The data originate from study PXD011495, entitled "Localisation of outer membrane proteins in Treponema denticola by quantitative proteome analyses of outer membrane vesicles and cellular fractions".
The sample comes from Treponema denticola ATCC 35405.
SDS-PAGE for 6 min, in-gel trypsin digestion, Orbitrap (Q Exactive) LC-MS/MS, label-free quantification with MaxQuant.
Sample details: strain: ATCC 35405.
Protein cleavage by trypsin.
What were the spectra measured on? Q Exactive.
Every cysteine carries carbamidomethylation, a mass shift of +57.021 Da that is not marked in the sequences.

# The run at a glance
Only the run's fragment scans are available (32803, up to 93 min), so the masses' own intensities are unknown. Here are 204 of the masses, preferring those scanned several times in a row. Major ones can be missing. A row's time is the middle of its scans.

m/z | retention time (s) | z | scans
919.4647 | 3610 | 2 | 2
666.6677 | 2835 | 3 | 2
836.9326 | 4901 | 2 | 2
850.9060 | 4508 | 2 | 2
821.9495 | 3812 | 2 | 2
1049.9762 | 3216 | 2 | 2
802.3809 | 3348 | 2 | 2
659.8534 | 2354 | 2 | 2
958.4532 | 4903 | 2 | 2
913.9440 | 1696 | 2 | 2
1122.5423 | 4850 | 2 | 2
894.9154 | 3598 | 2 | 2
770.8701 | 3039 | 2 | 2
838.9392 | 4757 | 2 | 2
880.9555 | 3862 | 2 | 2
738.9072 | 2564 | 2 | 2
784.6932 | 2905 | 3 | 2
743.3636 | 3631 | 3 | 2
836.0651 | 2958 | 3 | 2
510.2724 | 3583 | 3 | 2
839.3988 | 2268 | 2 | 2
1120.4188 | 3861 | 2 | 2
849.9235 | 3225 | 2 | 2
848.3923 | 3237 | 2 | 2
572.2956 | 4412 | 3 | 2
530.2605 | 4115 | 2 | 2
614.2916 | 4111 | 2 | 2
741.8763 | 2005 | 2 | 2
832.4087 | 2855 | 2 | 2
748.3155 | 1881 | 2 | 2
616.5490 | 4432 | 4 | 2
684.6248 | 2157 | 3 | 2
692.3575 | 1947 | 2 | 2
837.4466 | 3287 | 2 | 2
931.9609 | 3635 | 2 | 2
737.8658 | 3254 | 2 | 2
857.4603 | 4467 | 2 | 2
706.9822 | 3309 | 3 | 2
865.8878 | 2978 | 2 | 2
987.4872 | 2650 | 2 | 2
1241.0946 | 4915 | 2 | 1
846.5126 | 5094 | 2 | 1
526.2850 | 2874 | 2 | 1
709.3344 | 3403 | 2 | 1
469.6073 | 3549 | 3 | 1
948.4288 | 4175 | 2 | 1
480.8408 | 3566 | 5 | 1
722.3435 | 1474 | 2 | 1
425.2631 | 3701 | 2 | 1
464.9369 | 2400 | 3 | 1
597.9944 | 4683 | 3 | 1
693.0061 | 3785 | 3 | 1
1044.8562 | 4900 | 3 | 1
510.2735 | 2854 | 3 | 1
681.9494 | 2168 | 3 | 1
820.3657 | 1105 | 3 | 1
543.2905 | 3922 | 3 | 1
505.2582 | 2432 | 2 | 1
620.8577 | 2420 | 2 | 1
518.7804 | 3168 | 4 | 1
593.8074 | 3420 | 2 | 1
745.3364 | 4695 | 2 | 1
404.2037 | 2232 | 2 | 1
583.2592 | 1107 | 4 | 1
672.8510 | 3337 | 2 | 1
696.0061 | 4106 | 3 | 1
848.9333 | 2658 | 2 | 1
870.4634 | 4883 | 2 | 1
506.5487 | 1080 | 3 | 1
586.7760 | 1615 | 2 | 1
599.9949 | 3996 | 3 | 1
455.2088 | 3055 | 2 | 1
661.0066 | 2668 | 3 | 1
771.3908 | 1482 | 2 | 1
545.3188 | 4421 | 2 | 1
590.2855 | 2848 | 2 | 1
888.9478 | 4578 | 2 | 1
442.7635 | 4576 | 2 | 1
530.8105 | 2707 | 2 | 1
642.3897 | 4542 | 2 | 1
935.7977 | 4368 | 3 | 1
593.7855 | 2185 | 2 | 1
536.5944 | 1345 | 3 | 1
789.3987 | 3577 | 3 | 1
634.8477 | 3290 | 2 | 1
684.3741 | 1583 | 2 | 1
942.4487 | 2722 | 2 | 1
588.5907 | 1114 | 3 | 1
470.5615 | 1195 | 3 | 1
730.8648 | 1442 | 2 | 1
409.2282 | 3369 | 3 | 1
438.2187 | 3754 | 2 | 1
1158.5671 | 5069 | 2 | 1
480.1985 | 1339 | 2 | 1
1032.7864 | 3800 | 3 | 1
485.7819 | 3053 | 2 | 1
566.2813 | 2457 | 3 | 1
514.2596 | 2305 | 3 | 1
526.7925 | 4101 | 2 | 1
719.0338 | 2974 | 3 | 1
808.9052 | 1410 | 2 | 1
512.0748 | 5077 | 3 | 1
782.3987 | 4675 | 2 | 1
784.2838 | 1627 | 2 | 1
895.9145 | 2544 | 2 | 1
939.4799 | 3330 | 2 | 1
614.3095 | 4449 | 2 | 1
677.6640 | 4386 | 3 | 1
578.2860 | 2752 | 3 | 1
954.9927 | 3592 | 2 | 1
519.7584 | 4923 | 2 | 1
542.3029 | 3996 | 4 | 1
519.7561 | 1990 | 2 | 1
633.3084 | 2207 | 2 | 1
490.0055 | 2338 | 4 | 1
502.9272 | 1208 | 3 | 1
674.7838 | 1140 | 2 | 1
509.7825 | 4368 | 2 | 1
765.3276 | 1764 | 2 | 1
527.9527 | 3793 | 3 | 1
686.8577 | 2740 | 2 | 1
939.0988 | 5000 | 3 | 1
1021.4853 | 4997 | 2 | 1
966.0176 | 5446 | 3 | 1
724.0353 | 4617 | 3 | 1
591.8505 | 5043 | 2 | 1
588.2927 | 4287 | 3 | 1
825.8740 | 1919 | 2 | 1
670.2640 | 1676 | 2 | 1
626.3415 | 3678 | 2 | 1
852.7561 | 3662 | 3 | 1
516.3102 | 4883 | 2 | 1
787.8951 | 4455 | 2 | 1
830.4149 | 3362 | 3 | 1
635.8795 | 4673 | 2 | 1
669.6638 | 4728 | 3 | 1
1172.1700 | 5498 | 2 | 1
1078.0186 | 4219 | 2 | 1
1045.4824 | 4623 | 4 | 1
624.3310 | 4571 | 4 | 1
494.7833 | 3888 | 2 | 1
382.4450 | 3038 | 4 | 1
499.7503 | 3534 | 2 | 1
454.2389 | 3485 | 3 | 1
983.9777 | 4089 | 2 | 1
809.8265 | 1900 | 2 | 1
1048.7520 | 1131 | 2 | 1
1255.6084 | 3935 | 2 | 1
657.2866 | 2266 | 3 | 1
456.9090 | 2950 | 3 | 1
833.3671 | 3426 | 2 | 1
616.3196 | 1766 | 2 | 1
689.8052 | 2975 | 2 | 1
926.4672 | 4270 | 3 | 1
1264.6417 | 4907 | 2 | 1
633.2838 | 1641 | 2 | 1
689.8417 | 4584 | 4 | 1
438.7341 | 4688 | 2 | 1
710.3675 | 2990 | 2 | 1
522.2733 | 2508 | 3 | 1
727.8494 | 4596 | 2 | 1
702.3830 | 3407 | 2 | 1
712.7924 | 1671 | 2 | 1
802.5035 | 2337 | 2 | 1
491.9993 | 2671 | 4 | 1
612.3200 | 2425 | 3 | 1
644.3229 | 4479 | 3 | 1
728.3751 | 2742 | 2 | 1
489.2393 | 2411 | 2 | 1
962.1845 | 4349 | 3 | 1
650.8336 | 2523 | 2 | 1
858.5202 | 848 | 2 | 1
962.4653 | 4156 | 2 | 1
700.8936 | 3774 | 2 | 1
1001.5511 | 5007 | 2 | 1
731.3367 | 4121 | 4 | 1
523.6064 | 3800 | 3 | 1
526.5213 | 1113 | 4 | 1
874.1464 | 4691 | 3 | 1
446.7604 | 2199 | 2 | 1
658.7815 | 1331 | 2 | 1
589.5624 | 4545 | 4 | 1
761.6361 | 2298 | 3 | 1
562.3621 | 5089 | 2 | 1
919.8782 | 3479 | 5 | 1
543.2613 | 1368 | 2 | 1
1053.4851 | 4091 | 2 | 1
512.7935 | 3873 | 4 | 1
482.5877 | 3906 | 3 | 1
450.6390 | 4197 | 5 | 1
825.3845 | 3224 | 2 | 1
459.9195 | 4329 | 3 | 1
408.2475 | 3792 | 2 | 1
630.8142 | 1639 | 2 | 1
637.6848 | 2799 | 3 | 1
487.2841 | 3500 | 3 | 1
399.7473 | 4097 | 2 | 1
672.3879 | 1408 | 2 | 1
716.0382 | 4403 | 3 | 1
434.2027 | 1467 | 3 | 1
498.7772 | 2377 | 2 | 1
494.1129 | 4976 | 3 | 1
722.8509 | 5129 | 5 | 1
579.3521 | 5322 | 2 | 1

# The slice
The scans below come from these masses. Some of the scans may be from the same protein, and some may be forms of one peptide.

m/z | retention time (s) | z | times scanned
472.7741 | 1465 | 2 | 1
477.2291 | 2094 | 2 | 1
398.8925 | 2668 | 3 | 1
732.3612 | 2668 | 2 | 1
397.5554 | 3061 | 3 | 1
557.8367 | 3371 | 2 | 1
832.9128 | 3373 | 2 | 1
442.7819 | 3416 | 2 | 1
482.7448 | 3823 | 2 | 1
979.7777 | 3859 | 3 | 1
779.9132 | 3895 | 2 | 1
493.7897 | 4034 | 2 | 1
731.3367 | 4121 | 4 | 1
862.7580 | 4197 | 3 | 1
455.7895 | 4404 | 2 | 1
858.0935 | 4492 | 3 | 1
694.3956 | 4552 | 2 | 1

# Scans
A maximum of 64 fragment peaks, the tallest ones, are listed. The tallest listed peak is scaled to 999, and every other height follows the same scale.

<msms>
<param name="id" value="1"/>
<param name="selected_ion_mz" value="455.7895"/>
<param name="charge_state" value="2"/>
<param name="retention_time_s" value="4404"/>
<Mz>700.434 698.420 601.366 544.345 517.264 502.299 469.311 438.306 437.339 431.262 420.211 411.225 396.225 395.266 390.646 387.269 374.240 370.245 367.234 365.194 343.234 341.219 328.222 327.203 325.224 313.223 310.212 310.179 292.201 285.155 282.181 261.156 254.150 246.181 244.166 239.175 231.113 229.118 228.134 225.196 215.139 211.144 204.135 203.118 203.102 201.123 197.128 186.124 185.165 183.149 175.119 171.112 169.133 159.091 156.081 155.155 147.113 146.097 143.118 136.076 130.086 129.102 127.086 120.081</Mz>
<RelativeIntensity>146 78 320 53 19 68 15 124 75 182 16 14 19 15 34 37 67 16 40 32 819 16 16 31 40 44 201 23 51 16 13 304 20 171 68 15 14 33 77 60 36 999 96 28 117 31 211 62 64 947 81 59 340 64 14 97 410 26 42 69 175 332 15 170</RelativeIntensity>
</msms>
Rank 1: (+26)-LAVGLGLGGK - 0.85 or none of these - 0.15
Protein: Outer membrane protein beta-barrel domain-containing protein (TDE_2567, Q73K24)
What each peak is:
  129.102 y1-H2O
  130.086 y1-NH3
  143.118 int(AV-CO)
  147.113 y1
  171.112 int(AV)
  183.149 a2
  186.124 y2-H2O
  204.135 y2
  211.144 b2
  228.134 int(AVG)
  261.156 y3
  285.155 int(GLGG)
  292.201 b3-H2O
  310.212 b3
  327.203 int(VGLG)
  341.219 int(AVGL)
  367.234 b4
  374.240 y4
  431.262 y5
  544.345 y6
  601.366 y7
  700.434 y8

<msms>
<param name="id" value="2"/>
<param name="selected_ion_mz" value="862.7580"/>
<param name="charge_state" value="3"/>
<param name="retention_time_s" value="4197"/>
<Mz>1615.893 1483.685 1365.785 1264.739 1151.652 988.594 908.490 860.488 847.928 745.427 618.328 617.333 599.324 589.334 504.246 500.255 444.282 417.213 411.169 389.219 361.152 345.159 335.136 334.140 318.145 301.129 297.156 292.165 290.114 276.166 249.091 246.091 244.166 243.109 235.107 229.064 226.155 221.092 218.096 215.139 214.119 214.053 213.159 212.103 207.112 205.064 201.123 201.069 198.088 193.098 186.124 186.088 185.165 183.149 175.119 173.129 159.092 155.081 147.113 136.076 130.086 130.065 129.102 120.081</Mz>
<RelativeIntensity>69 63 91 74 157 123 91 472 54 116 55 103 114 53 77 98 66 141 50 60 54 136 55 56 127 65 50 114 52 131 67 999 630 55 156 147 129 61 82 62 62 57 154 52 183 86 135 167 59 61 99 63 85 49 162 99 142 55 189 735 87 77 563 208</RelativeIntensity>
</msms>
Rank 1: MNVTM(ox)GSYASYTIYKPGYVSLPK - 0.99
Protein: Outer membrane protein beta-barrel domain-containing protein (TDE_2567, Q73K24)
What each peak is:
  129.102 y1-H2O
  130.086 y1-NH3
  136.076 imm. Y
  147.113 y1
  155.081 int(PG)
  173.129 int(VT-CO)
  186.124 int(NV-CO)
  193.098 int(GY-CO)
  201.123 int(VT)
  205.064 int(M(ox)G)
  207.112 int(YA-CO)
  214.119 int(NV)
  215.139 int(TI)
  218.096 a2
  221.092 int(GY)
  226.155 y2-H2O
  229.064 b2-NH3
  235.107 int(YA)
  244.166 y2
  246.091 b2
  249.091 int(TM(ox))
  292.165 int(YK)
  318.145 int(PGY)
  345.159 b3
  389.219 int(YKP)
  417.213 int(PGYV)
  444.282 y4
  504.246 int(PGYVS)
  617.333 int(PGYVSL)
  745.427 y7-H2O
  860.488 y8
  988.594 y9
  1151.652 y10
  1264.739 y11
  1365.785 y12
  1615.893 y14

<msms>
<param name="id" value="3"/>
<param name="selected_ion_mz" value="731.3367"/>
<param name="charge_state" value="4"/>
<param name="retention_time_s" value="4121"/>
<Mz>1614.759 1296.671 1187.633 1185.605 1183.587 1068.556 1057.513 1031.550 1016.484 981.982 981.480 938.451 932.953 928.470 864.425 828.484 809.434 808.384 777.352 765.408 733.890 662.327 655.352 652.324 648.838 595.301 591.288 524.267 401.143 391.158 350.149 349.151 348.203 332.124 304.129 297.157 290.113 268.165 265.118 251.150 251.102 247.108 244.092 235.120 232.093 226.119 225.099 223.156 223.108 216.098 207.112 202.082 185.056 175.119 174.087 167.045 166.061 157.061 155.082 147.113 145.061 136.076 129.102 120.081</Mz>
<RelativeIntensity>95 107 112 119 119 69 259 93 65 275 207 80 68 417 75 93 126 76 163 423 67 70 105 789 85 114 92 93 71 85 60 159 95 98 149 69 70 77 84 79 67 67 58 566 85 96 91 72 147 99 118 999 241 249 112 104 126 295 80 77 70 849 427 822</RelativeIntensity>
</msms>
Rank 1: SNFSGSYTDPHINEADKEYLGAAFMR with an M+2 precursor - 0.99
Protein: Outer membrane protein beta-barrel domain-containing protein (TDE_2567, Q73K24)
What each peak is:
  120.081 imm. F
  136.076 imm. Y
  145.061 int(SG)
  174.087 a2
  175.119 y1
  185.056 b2-NH3
  202.082 b2
  216.098 int(NE-CO)
  223.108 int(SY-CO)
  223.156 int(HI-CO)
  232.093 int(SGS)
  235.120 int(PH)
  244.092 int(NE)
  247.108 int(YT-H2O)
  251.102 int(SY)
  251.150 int(HI)
  265.118 int(YT)
  332.124 b3-NH3
  348.203 int(PHI)
  349.151 b3
  350.149 int(DPH)
  524.267 y4
  591.288 int(PHINE)
  595.301 y5
  652.324 y6
  662.327 int(PHINEA)
  765.408 y7
  864.425 y15(2+)
  928.470 y8
  932.953 y16(2+)
  981.480 y17(2+)
  981.982 y17(2+) iso1
  1057.513 y9
  1185.605 y10
  1614.759 y14

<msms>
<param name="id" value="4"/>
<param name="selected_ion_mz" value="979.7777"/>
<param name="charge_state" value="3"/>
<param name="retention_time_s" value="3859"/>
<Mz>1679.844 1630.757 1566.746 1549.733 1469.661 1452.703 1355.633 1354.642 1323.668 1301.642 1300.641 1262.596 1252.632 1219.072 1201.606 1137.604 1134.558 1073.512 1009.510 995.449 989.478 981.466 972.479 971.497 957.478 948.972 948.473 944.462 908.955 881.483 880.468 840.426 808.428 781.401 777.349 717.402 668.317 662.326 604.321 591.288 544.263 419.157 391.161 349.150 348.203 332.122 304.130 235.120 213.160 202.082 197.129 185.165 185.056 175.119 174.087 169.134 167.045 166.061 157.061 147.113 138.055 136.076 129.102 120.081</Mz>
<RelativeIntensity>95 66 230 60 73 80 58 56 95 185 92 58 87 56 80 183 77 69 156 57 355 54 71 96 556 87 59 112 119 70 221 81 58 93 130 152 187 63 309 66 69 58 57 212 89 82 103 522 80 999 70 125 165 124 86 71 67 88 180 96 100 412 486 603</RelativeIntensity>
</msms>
Rank 1: SNFSGSYTDPHINEADKEYLGAAFM(ox)R with an M+1 precursor - 0.90
Protein: Outer membrane protein beta-barrel domain-containing protein (TDE_2567, Q73K24)
What each peak is:
  120.081 imm. F
  136.076 imm. Y
  174.087 a2
  175.119 y1
  185.056 b2-NH3
  202.082 b2
  235.120 int(PH)
  332.122 b3-NH3
  348.203 int(PHI)
  349.150 b3
  419.157 b4-NH3
  591.288 int(PHINE)
  604.321 y6-CH4SO
  662.326 int(PHINEA)
  668.317 y6
  717.402 y7-CH4SO
  781.401 y7
  880.468 y8-CH4SO
  944.462 y8
  957.478 y17-CH4SO(2+)
  989.478 y17(2+)
  1009.510 y9-CH4SO
  1073.512 y9
  1137.604 y10-CH4SO
  1201.606 y10
  1252.632 y11-CH4SO
  1323.668 y12-CH4SO
  1452.703 y13-CH4SO
  1566.746 y14-CH4SO
  1630.757 y14
  1679.844 y15-CH4SO

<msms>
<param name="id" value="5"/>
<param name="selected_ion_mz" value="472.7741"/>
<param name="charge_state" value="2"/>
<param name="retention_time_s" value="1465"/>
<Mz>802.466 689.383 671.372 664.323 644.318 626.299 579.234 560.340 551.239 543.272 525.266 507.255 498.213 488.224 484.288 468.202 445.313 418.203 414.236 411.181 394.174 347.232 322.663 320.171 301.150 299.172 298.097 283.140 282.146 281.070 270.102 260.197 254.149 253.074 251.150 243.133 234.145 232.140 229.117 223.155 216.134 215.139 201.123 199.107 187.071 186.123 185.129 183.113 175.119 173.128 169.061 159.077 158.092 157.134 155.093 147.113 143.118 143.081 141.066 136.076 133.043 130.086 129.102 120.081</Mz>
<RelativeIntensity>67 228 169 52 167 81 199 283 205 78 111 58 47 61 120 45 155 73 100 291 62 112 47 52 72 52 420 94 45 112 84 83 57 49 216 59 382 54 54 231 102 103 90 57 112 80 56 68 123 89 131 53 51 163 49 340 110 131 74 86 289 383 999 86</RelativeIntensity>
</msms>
Rank 1: AAIEN(deam)GKLK - 0.99
Protein: Outer membrane protein beta-barrel domain-containing protein (TDE_2567, Q73K24)
What each peak is:
  129.102 y1-H2O
  130.086 y1-NH3
  143.081 b2
  147.113 y1
  260.197 y2
  301.150 int(N(deam)GK)
  414.236 int(N(deam)GKL)
  445.313 y4
  560.340 y5
  671.372 y6-H2O
  689.383 y6
  802.466 y7

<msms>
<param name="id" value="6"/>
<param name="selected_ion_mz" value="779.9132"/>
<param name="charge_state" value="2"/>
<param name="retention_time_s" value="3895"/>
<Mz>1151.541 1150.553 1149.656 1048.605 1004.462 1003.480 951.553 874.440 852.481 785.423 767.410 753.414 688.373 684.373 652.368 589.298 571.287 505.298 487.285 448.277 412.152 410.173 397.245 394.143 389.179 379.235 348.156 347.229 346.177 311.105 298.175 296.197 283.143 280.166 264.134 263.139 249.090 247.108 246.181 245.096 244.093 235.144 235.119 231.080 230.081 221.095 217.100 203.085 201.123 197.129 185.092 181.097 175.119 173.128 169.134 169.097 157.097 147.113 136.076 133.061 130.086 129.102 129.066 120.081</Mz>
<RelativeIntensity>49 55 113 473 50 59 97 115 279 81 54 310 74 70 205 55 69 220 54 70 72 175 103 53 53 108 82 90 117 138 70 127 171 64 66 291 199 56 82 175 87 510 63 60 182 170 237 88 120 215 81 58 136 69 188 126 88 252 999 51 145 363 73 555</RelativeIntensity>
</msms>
Rank 1: VYM(ox)TPVVTFGTTVK - 0.99
Protein: Outer membrane protein beta-barrel domain-containing protein (TDE_2567, Q73K24)
What each peak is:
  120.081 imm. F
  129.102 y1-H2O
  130.086 y1-NH3
  136.076 imm. Y
  147.113 y1
  169.134 int(PV-CO)
  173.128 int(VT-CO)
  197.129 int(PV)
  201.123 int(VT)
  221.095 int(M(ox)T-CO)
  231.080 int(M(ox)T-H2O)
  235.144 a2
  246.181 y2
  249.090 int(M(ox)T)
  263.139 b2
  280.166 int(TPV-H2O)
  296.197 int(PVV)
  298.175 int(TPV)
  311.105 int(YM(ox))
  346.177 b3-CH4SO
  347.229 y3
  394.143 int(YM(ox)T-H2O)
  397.245 int(TPVV)
  410.173 b3
  412.152 int(YM(ox)T)
  448.277 y4
  487.285 y5-H2O
  505.298 y5
  652.368 y6
  753.414 y7
  852.481 y8
  951.553 y9
  1048.605 y10
  1149.656 y11

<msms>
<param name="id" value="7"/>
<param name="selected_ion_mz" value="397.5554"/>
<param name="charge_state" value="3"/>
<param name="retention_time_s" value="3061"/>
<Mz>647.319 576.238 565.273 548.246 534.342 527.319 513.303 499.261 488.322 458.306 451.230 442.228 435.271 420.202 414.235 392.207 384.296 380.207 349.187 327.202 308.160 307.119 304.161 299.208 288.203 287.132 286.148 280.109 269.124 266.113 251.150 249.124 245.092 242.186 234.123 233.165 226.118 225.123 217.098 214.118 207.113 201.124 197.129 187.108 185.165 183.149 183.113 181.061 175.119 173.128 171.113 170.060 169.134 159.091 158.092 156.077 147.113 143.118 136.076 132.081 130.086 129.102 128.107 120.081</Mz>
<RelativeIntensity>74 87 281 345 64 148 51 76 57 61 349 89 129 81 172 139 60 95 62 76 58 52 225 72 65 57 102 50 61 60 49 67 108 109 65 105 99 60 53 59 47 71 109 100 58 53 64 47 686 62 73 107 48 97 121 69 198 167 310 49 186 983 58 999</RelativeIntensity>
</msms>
Rank 1: LKGIDVNFER - 0.98
Protein: Outer membrane protein beta-barrel domain-containing protein (TDE_2567, Q73K24)
What each peak is:
  120.081 imm. F
  143.118 int(GI-CO)
  158.092 y1-NH3
  171.113 int(GI)
  175.119 y1
  214.118 int(VN)
  226.118 y3(2+)
  242.186 b2
  286.148 y2-H2O
  287.132 y2-NH3
  299.208 b3
  304.161 y2
  414.235 int(KGID)
  442.228 int(IDVN)
  451.230 y3
  527.319 b5
  548.246 y4-NH3
  565.273 y4
  647.319 y5-NH3

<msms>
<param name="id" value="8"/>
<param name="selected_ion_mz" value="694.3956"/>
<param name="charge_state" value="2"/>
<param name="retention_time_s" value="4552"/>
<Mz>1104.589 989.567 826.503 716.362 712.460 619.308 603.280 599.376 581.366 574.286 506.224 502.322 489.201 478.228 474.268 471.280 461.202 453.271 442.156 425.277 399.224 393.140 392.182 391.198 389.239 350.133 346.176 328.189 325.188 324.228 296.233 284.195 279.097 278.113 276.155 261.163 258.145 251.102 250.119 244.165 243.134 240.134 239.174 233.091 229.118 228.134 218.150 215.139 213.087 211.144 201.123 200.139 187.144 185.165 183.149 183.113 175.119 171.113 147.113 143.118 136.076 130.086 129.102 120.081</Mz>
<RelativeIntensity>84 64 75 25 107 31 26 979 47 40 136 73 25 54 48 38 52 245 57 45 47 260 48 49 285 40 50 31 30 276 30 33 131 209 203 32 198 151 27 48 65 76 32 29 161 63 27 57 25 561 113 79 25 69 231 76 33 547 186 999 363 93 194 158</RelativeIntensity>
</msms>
Rank 1: AVIDYNIPLIEK - 0.99
Protein: Outer membrane protein beta-barrel domain-containing protein (TDE_2567, Q73K24)
What each peak is:
  129.102 y1-H2O
  130.086 y1-NH3
  136.076 imm. Y
  143.118 a2
  147.113 y1
  171.113 b2
  183.149 int(IP-CO)
  200.139 int(NI-CO)
  201.123 int(ID-CO)
  211.144 int(IP)
  215.139 int(IE-CO)
  228.134 int(NI)
  229.118 int(ID)
  243.134 int(IE)
  250.119 int(YN-CO)
  251.102 int(DY-CO)
  258.145 y2-H2O
  276.155 y2
  278.113 int(YN)
  279.097 int(DY)
  284.195 b3
  324.228 int(IPL)
  325.188 int(NIP)
  328.189 int(VID)
  389.239 y3
  391.198 int(YNI)
  392.182 int(IDY)
  393.140 int(DYN)
  399.224 b4
  453.271 int(PLIE)
  502.322 y4
  506.224 int(IDYN)
  581.366 y5-H2O
  599.376 y5
  712.460 y6
  826.503 y7
  989.567 y8
  1104.589 y9

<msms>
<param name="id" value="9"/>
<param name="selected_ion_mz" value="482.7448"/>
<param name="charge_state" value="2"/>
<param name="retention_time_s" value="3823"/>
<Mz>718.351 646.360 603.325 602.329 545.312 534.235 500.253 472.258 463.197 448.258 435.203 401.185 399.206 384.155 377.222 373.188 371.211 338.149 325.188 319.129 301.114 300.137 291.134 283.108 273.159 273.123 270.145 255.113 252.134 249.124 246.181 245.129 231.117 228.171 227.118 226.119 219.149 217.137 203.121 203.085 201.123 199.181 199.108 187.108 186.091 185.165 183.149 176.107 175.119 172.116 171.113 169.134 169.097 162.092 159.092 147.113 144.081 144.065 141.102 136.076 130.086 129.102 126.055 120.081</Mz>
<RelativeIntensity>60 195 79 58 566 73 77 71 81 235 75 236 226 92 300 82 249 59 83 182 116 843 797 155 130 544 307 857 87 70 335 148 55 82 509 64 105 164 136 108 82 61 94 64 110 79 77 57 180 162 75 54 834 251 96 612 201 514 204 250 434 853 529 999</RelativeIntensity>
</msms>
Rank 1: unidentified

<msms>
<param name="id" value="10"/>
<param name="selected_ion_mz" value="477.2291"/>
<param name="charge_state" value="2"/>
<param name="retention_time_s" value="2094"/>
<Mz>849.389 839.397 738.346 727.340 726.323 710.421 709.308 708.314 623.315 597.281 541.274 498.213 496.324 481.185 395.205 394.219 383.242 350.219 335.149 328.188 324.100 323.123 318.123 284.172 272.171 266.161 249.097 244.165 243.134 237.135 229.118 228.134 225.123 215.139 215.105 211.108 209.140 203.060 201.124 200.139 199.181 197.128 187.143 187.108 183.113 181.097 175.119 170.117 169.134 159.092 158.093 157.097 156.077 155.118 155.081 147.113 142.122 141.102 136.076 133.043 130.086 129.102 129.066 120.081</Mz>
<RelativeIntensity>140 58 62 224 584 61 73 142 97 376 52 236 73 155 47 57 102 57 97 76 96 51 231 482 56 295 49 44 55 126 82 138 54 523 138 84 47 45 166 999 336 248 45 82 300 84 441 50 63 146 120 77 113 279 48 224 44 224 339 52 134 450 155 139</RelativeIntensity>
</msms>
Rank 1: NIEVYCR - 0.99
Protein: Outer membrane protein beta-barrel domain-containing protein (TDE_2567, Q73K24)
What each peak is:
  133.043 imm. C(cam)
  136.076 imm. Y
  158.093 y1-NH3
  175.119 y1
  200.139 a2
  211.108 b2-NH3
  228.134 b2
  318.123 y2-NH3
  335.149 y2
  481.185 y3-NH3
  498.213 y3
  597.281 y4
  708.314 y5-H2O
  726.323 y5

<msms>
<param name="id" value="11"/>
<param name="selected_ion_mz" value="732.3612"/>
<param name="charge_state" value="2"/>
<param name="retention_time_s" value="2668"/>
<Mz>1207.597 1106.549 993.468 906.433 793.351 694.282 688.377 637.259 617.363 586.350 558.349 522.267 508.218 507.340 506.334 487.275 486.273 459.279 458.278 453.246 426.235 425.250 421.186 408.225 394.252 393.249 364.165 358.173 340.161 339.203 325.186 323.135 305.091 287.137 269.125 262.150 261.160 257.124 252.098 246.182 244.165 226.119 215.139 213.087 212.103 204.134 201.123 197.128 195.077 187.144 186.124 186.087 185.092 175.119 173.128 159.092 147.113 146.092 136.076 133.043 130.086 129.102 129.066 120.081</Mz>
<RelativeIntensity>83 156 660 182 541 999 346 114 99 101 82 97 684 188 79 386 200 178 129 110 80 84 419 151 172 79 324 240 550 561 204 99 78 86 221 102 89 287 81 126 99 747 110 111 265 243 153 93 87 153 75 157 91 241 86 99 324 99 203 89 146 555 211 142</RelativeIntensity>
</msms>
Rank 1: AGQTISLVGESGCGK - 0.99
Protein: Oligopeptide/dipeptide ABC transporter, ATP-binding protein (TDE_0986, Q73P14)
What each peak is:
  129.066 b2
  129.102 y1-H2O
  130.086 y1-NH3
  133.043 imm. C(cam)
  147.113 y1
  173.128 int(IS-CO)
  186.087 int(GQ)
  186.124 y2-H2O
  187.144 int(TI-CO)
  197.128 int(TI-H2O)
  201.123 int(IS)
  204.134 y2
  215.139 int(TI)
  257.124 b3
  269.125 int(GQT-H2O)
  287.137 int(GQT)
  305.091 int(SGC)
  340.161 b4-H2O
  358.173 b4
  364.165 y3
  421.186 y4
  453.246 b5-H2O
  508.218 y5
  637.259 y6
  694.282 y7
  793.351 y8
  906.433 y9
  993.468 y10
  1106.549 y11
  1207.597 y12

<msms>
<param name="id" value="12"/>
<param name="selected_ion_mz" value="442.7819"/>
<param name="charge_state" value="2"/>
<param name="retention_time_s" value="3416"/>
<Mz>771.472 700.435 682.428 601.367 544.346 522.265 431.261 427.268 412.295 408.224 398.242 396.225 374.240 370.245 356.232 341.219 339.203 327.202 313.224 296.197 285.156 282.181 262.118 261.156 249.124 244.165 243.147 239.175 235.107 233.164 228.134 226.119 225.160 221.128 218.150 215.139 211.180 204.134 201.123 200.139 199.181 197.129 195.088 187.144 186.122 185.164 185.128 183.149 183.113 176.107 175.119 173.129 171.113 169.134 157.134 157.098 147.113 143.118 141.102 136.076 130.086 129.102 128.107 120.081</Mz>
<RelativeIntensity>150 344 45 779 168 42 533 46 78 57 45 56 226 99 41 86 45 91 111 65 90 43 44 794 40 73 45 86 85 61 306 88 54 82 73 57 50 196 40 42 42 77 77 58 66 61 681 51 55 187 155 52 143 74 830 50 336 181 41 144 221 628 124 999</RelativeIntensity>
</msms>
Against scan 1, this peptide measures about 26.02 Da lighter. The peaks in common include scan 1's y1, y2, y3, y4, y5, y6, y7 and y8. Moved by the same mass: that scan's b2 to 185.128, b4 to 341.219.
Rank 1: LAVGLGLGGK - 0.99
Protein: Outer membrane protein beta-barrel domain-containing protein (TDE_2567, Q73K24)
What each peak is:
  129.102 y1-H2O
  130.086 y1-NH3
  143.118 int(AV-CO)
  147.113 y1
  157.098 int(VG)
  157.134 a2
  171.113 int(AV)
  185.128 b2
  186.122 y2-H2O
  204.134 y2
  228.134 int(AVG)
  243.147 y3-H2O
  261.156 y3
  285.156 int(GLGG)
  313.224 a4
  327.202 int(VGLG)
  341.219 b4
  356.232 y4-H2O
  374.240 y4
  431.261 y5
  544.346 y6
  601.367 y7
  700.435 y8
  771.472 y9

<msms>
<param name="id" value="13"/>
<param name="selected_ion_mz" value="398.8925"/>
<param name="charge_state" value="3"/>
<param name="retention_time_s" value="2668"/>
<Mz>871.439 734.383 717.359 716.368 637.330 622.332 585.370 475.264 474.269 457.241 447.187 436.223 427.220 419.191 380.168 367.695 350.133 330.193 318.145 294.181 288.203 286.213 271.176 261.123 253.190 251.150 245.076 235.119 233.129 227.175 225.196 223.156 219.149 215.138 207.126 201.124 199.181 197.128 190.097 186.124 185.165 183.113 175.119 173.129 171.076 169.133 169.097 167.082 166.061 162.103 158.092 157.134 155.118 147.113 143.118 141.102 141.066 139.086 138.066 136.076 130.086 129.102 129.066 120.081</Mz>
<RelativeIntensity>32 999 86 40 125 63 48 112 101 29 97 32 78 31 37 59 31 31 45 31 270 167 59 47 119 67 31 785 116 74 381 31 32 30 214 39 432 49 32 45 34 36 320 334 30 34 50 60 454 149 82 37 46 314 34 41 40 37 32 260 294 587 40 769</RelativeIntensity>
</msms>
Rank 1: ILPHPYGEIR - 0.99
Protein: Oligopeptide/dipeptide ABC transporter, ATP-binding protein (TDE_0986, Q73P14)
What each peak is:
  136.076 imm. Y
  158.092 y1-NH3
  175.119 y1
  199.181 a2
  227.175 b2
  271.176 y2-NH3
  288.203 y2
  318.145 int(PYG)
  350.133 int(YGE)
  367.695 y6(2+)
  427.220 y7-H2O(2+)
  436.223 y7(2+)
  447.187 int(PYGE)
  457.241 y4-NH3
  474.269 y4
  637.330 y5
  716.368 y6-H2O
  717.359 y6-NH3
  734.383 y6
  871.439 y7

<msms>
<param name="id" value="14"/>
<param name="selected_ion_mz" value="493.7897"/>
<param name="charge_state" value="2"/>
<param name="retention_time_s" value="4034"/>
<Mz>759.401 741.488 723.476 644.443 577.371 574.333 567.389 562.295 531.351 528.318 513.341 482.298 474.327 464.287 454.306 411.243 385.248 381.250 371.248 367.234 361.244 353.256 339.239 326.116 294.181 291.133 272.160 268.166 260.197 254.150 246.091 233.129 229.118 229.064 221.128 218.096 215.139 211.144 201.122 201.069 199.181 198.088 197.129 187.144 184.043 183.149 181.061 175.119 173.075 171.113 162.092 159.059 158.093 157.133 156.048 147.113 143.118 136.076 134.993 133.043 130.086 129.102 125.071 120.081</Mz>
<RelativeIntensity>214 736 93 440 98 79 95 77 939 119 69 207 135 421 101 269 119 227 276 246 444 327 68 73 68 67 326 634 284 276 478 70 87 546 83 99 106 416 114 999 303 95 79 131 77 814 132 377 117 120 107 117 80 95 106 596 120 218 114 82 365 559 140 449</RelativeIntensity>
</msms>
Rank 1: MNPLGLTLK - 0.99
Protein: Outer membrane protein beta-barrel domain-containing protein (TDE_2567, Q73K24)
What each peak is:
  129.102 y1-H2O
  130.086 y1-NH3
  147.113 y1
  218.096 a2
  229.064 b2-NH3
  246.091 b2
  254.150 int(GLT-H2O)
  260.197 y2
  268.166 int(PLG)
  272.160 int(GLT)
  326.116 b3-NH3
  361.244 y3
  371.248 y7(2+)
  381.250 int(PLGL)
  385.248 int(LGLT)
  474.327 y4
  482.298 int(PLGLT)
  513.341 y5-H2O
  531.351 y5
  723.476 y7-H2O
  741.488 y7

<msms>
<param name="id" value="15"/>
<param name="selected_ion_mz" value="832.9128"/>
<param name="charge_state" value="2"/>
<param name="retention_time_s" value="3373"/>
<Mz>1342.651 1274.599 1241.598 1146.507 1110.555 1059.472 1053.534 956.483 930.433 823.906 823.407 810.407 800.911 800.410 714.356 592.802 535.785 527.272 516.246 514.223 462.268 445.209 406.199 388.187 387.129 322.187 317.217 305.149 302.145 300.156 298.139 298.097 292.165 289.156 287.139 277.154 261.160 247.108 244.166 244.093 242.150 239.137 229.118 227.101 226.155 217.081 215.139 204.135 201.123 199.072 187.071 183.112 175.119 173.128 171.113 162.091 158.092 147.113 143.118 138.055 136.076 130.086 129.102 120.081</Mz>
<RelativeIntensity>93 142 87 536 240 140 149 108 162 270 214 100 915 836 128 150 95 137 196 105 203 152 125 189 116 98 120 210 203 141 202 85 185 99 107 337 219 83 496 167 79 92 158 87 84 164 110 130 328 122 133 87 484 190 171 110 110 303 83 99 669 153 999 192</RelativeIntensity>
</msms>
Rank 1: unknown

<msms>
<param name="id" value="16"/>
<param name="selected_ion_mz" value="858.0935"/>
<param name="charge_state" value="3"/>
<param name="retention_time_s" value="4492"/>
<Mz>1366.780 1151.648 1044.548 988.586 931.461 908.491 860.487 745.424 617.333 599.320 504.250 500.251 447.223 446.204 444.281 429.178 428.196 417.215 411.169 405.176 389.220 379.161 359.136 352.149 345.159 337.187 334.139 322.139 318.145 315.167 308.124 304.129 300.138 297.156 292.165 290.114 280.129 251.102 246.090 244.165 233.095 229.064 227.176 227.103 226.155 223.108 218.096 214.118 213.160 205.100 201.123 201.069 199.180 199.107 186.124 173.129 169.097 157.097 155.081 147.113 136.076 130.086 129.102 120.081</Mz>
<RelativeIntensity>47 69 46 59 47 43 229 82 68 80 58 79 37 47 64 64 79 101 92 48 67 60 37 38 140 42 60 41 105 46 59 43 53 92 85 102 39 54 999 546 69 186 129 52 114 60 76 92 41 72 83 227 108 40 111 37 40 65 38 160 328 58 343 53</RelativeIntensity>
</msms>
Rank 1: MNVTMGSYASYTIYKPGYVSLPK with an M+2 precursor - 0.90
Protein: Outer membrane protein beta-barrel domain-containing protein (TDE_2567, Q73K24)
What each peak is:
  129.102 y1-H2O
  130.086 y1-NH3
  136.076 imm. Y
  147.113 y1
  155.081 int(PG)
  173.129 int(VT-CO)
  186.124 int(NV-CO)
  201.123 int(VT)
  205.100 int(TM-CO)
  214.118 int(NV)
  218.096 a2
  223.108 int(SY-CO)
  226.155 y2-H2O
  229.064 b2-NH3
  233.095 int(TM)
  244.165 y2
  246.090 b2
  251.102 int(SY)
  290.114 int(GSY-H2O)
  292.165 int(YK)
  297.156 int(NVT-H2O)
  304.129 int(SYA-H2O)
  308.124 int(GSY)
  315.167 int(NVT)
  318.145 int(PGY)
  322.139 int(SYA)
  334.139 int(SYT-H2O)
  345.159 b3
  352.149 int(SYT)
  379.161 int(GSYA)
  389.220 int(YKP)
  417.215 int(PGYV)
  428.196 b4-H2O
  429.178 b4-NH3
  444.281 y4
  446.204 b4
  617.333 int(PGYVSL)
  745.424 y7-H2O
  860.487 y8
  988.586 y9
  1151.648 y10

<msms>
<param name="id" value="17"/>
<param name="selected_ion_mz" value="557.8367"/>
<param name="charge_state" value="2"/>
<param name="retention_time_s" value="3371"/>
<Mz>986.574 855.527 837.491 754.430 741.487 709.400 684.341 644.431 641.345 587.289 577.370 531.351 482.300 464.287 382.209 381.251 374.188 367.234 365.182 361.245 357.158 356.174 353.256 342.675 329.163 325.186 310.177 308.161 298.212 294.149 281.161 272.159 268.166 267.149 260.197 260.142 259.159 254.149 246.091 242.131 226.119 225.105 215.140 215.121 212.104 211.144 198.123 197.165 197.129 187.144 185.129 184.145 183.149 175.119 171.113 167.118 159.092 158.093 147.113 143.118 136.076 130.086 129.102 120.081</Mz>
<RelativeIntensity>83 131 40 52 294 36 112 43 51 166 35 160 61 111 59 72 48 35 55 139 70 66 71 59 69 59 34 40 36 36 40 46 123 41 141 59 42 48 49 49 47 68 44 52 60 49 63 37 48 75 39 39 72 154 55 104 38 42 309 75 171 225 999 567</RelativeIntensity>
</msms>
Relative to scan 14, the neutral mass is about 128.09 Da heavier. The peaks in common include scan 14's y1, y2, y3, y5 and y7. Shifted by that mass: that scan's b2 to 374.188 (b3 here).
Rank 1: KMNPLGLTLK - 0.99
Protein: Outer membrane protein beta-barrel domain-containing protein (TDE_2567, Q73K24)
What each peak is:
  129.102 y1-H2O
  130.086 y1-NH3
  147.113 y1
  242.131 b2-H2O
  254.149 int(GLT-H2O)
  260.142 b2
  260.197 y2
  268.166 int(PLG)
  272.159 int(GLT)
  325.186 int(NPL)
  356.174 b3-H2O
  357.158 b3-NH3
  361.245 y3
  374.188 b3
  381.251 int(PLGL)
  382.209 int(NPLG)
  482.300 int(PLGLT)
  531.351 y5
  641.345 b6
  644.431 y6
  741.487 y7
  754.430 b7
  855.527 y8
  986.574 y9

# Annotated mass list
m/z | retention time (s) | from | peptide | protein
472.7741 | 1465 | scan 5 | AAIEN(deam)GKLK | Outer membrane protein beta-barrel domain-containing protein (Q73K24)
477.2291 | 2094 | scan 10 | NIEVYCR | Outer membrane protein beta-barrel domain-containing protein (Q73K24)
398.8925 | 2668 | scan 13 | ILPHPYGEIR | Oligopeptide/dipeptide ABC transporter, ATP-binding protein (Q73P14)
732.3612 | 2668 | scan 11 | AGQTISLVGESGCGK | Oligopeptide/dipeptide ABC transporter, ATP-binding protein (Q73P14)
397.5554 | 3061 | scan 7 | LKGIDVNFER | Outer membrane protein beta-barrel domain-containing protein (Q73K24)
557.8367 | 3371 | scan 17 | KMNPLGLTLK | Outer membrane protein beta-barrel domain-containing protein (Q73K24)
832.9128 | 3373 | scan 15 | unknown | -
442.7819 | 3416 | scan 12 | LAVGLGLGGK | Outer membrane protein beta-barrel domain-containing protein (Q73K24)
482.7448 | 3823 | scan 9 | unknown | -
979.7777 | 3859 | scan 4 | SNFSGSYTDPHINEADKEYLGAAFM(ox)R with an M+1 precursor | Outer membrane protein beta-barrel domain-containing protein (Q73K24)
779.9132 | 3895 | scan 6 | VYM(ox)TPVVTFGTTVK | Outer membrane protein beta-barrel domain-containing protein (Q73K24)
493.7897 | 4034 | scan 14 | MNPLGLTLK | Outer membrane protein beta-barrel domain-containing protein (Q73K24)
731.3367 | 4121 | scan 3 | SNFSGSYTDPHINEADKEYLGAAFMR with an M+2 precursor | Outer membrane protein beta-barrel domain-containing protein (Q73K24)
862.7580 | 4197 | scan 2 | MNVTM(ox)GSYASYTIYKPGYVSLPK | Outer membrane protein beta-barrel domain-containing protein (Q73K24)
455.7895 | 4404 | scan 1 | (+26)-LAVGLGLGGK | Outer membrane protein beta-barrel domain-containing protein (Q73K24)
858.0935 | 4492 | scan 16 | MNVTMGSYASYTIYKPGYVSLPK with an M+2 precursor | Outer membrane protein beta-barrel domain-containing protein (Q73K24)
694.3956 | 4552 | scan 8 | AVIDYNIPLIEK | Outer membrane protein beta-barrel domain-containing protein (Q73K24)

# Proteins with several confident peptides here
- Scans 1, 2, 3, 4, 5, 6, 7, 8, 10, 12, 14, 16 and 17: 10 peptides of Outer membrane protein beta-barrel domain-containing protein (TDE_2567, Q73K24). These scans cover residues 33-58, 119-139, 147-156, 204-248 and 253-269 of its 292 residues.
- Scans 11 and 13: 2 peptides of Oligopeptide/dipeptide ABC transporter, ATP-binding protein (TDE_0986, Q73P14). These scans cover residues 34-48 and 58-67 of its 326 residues.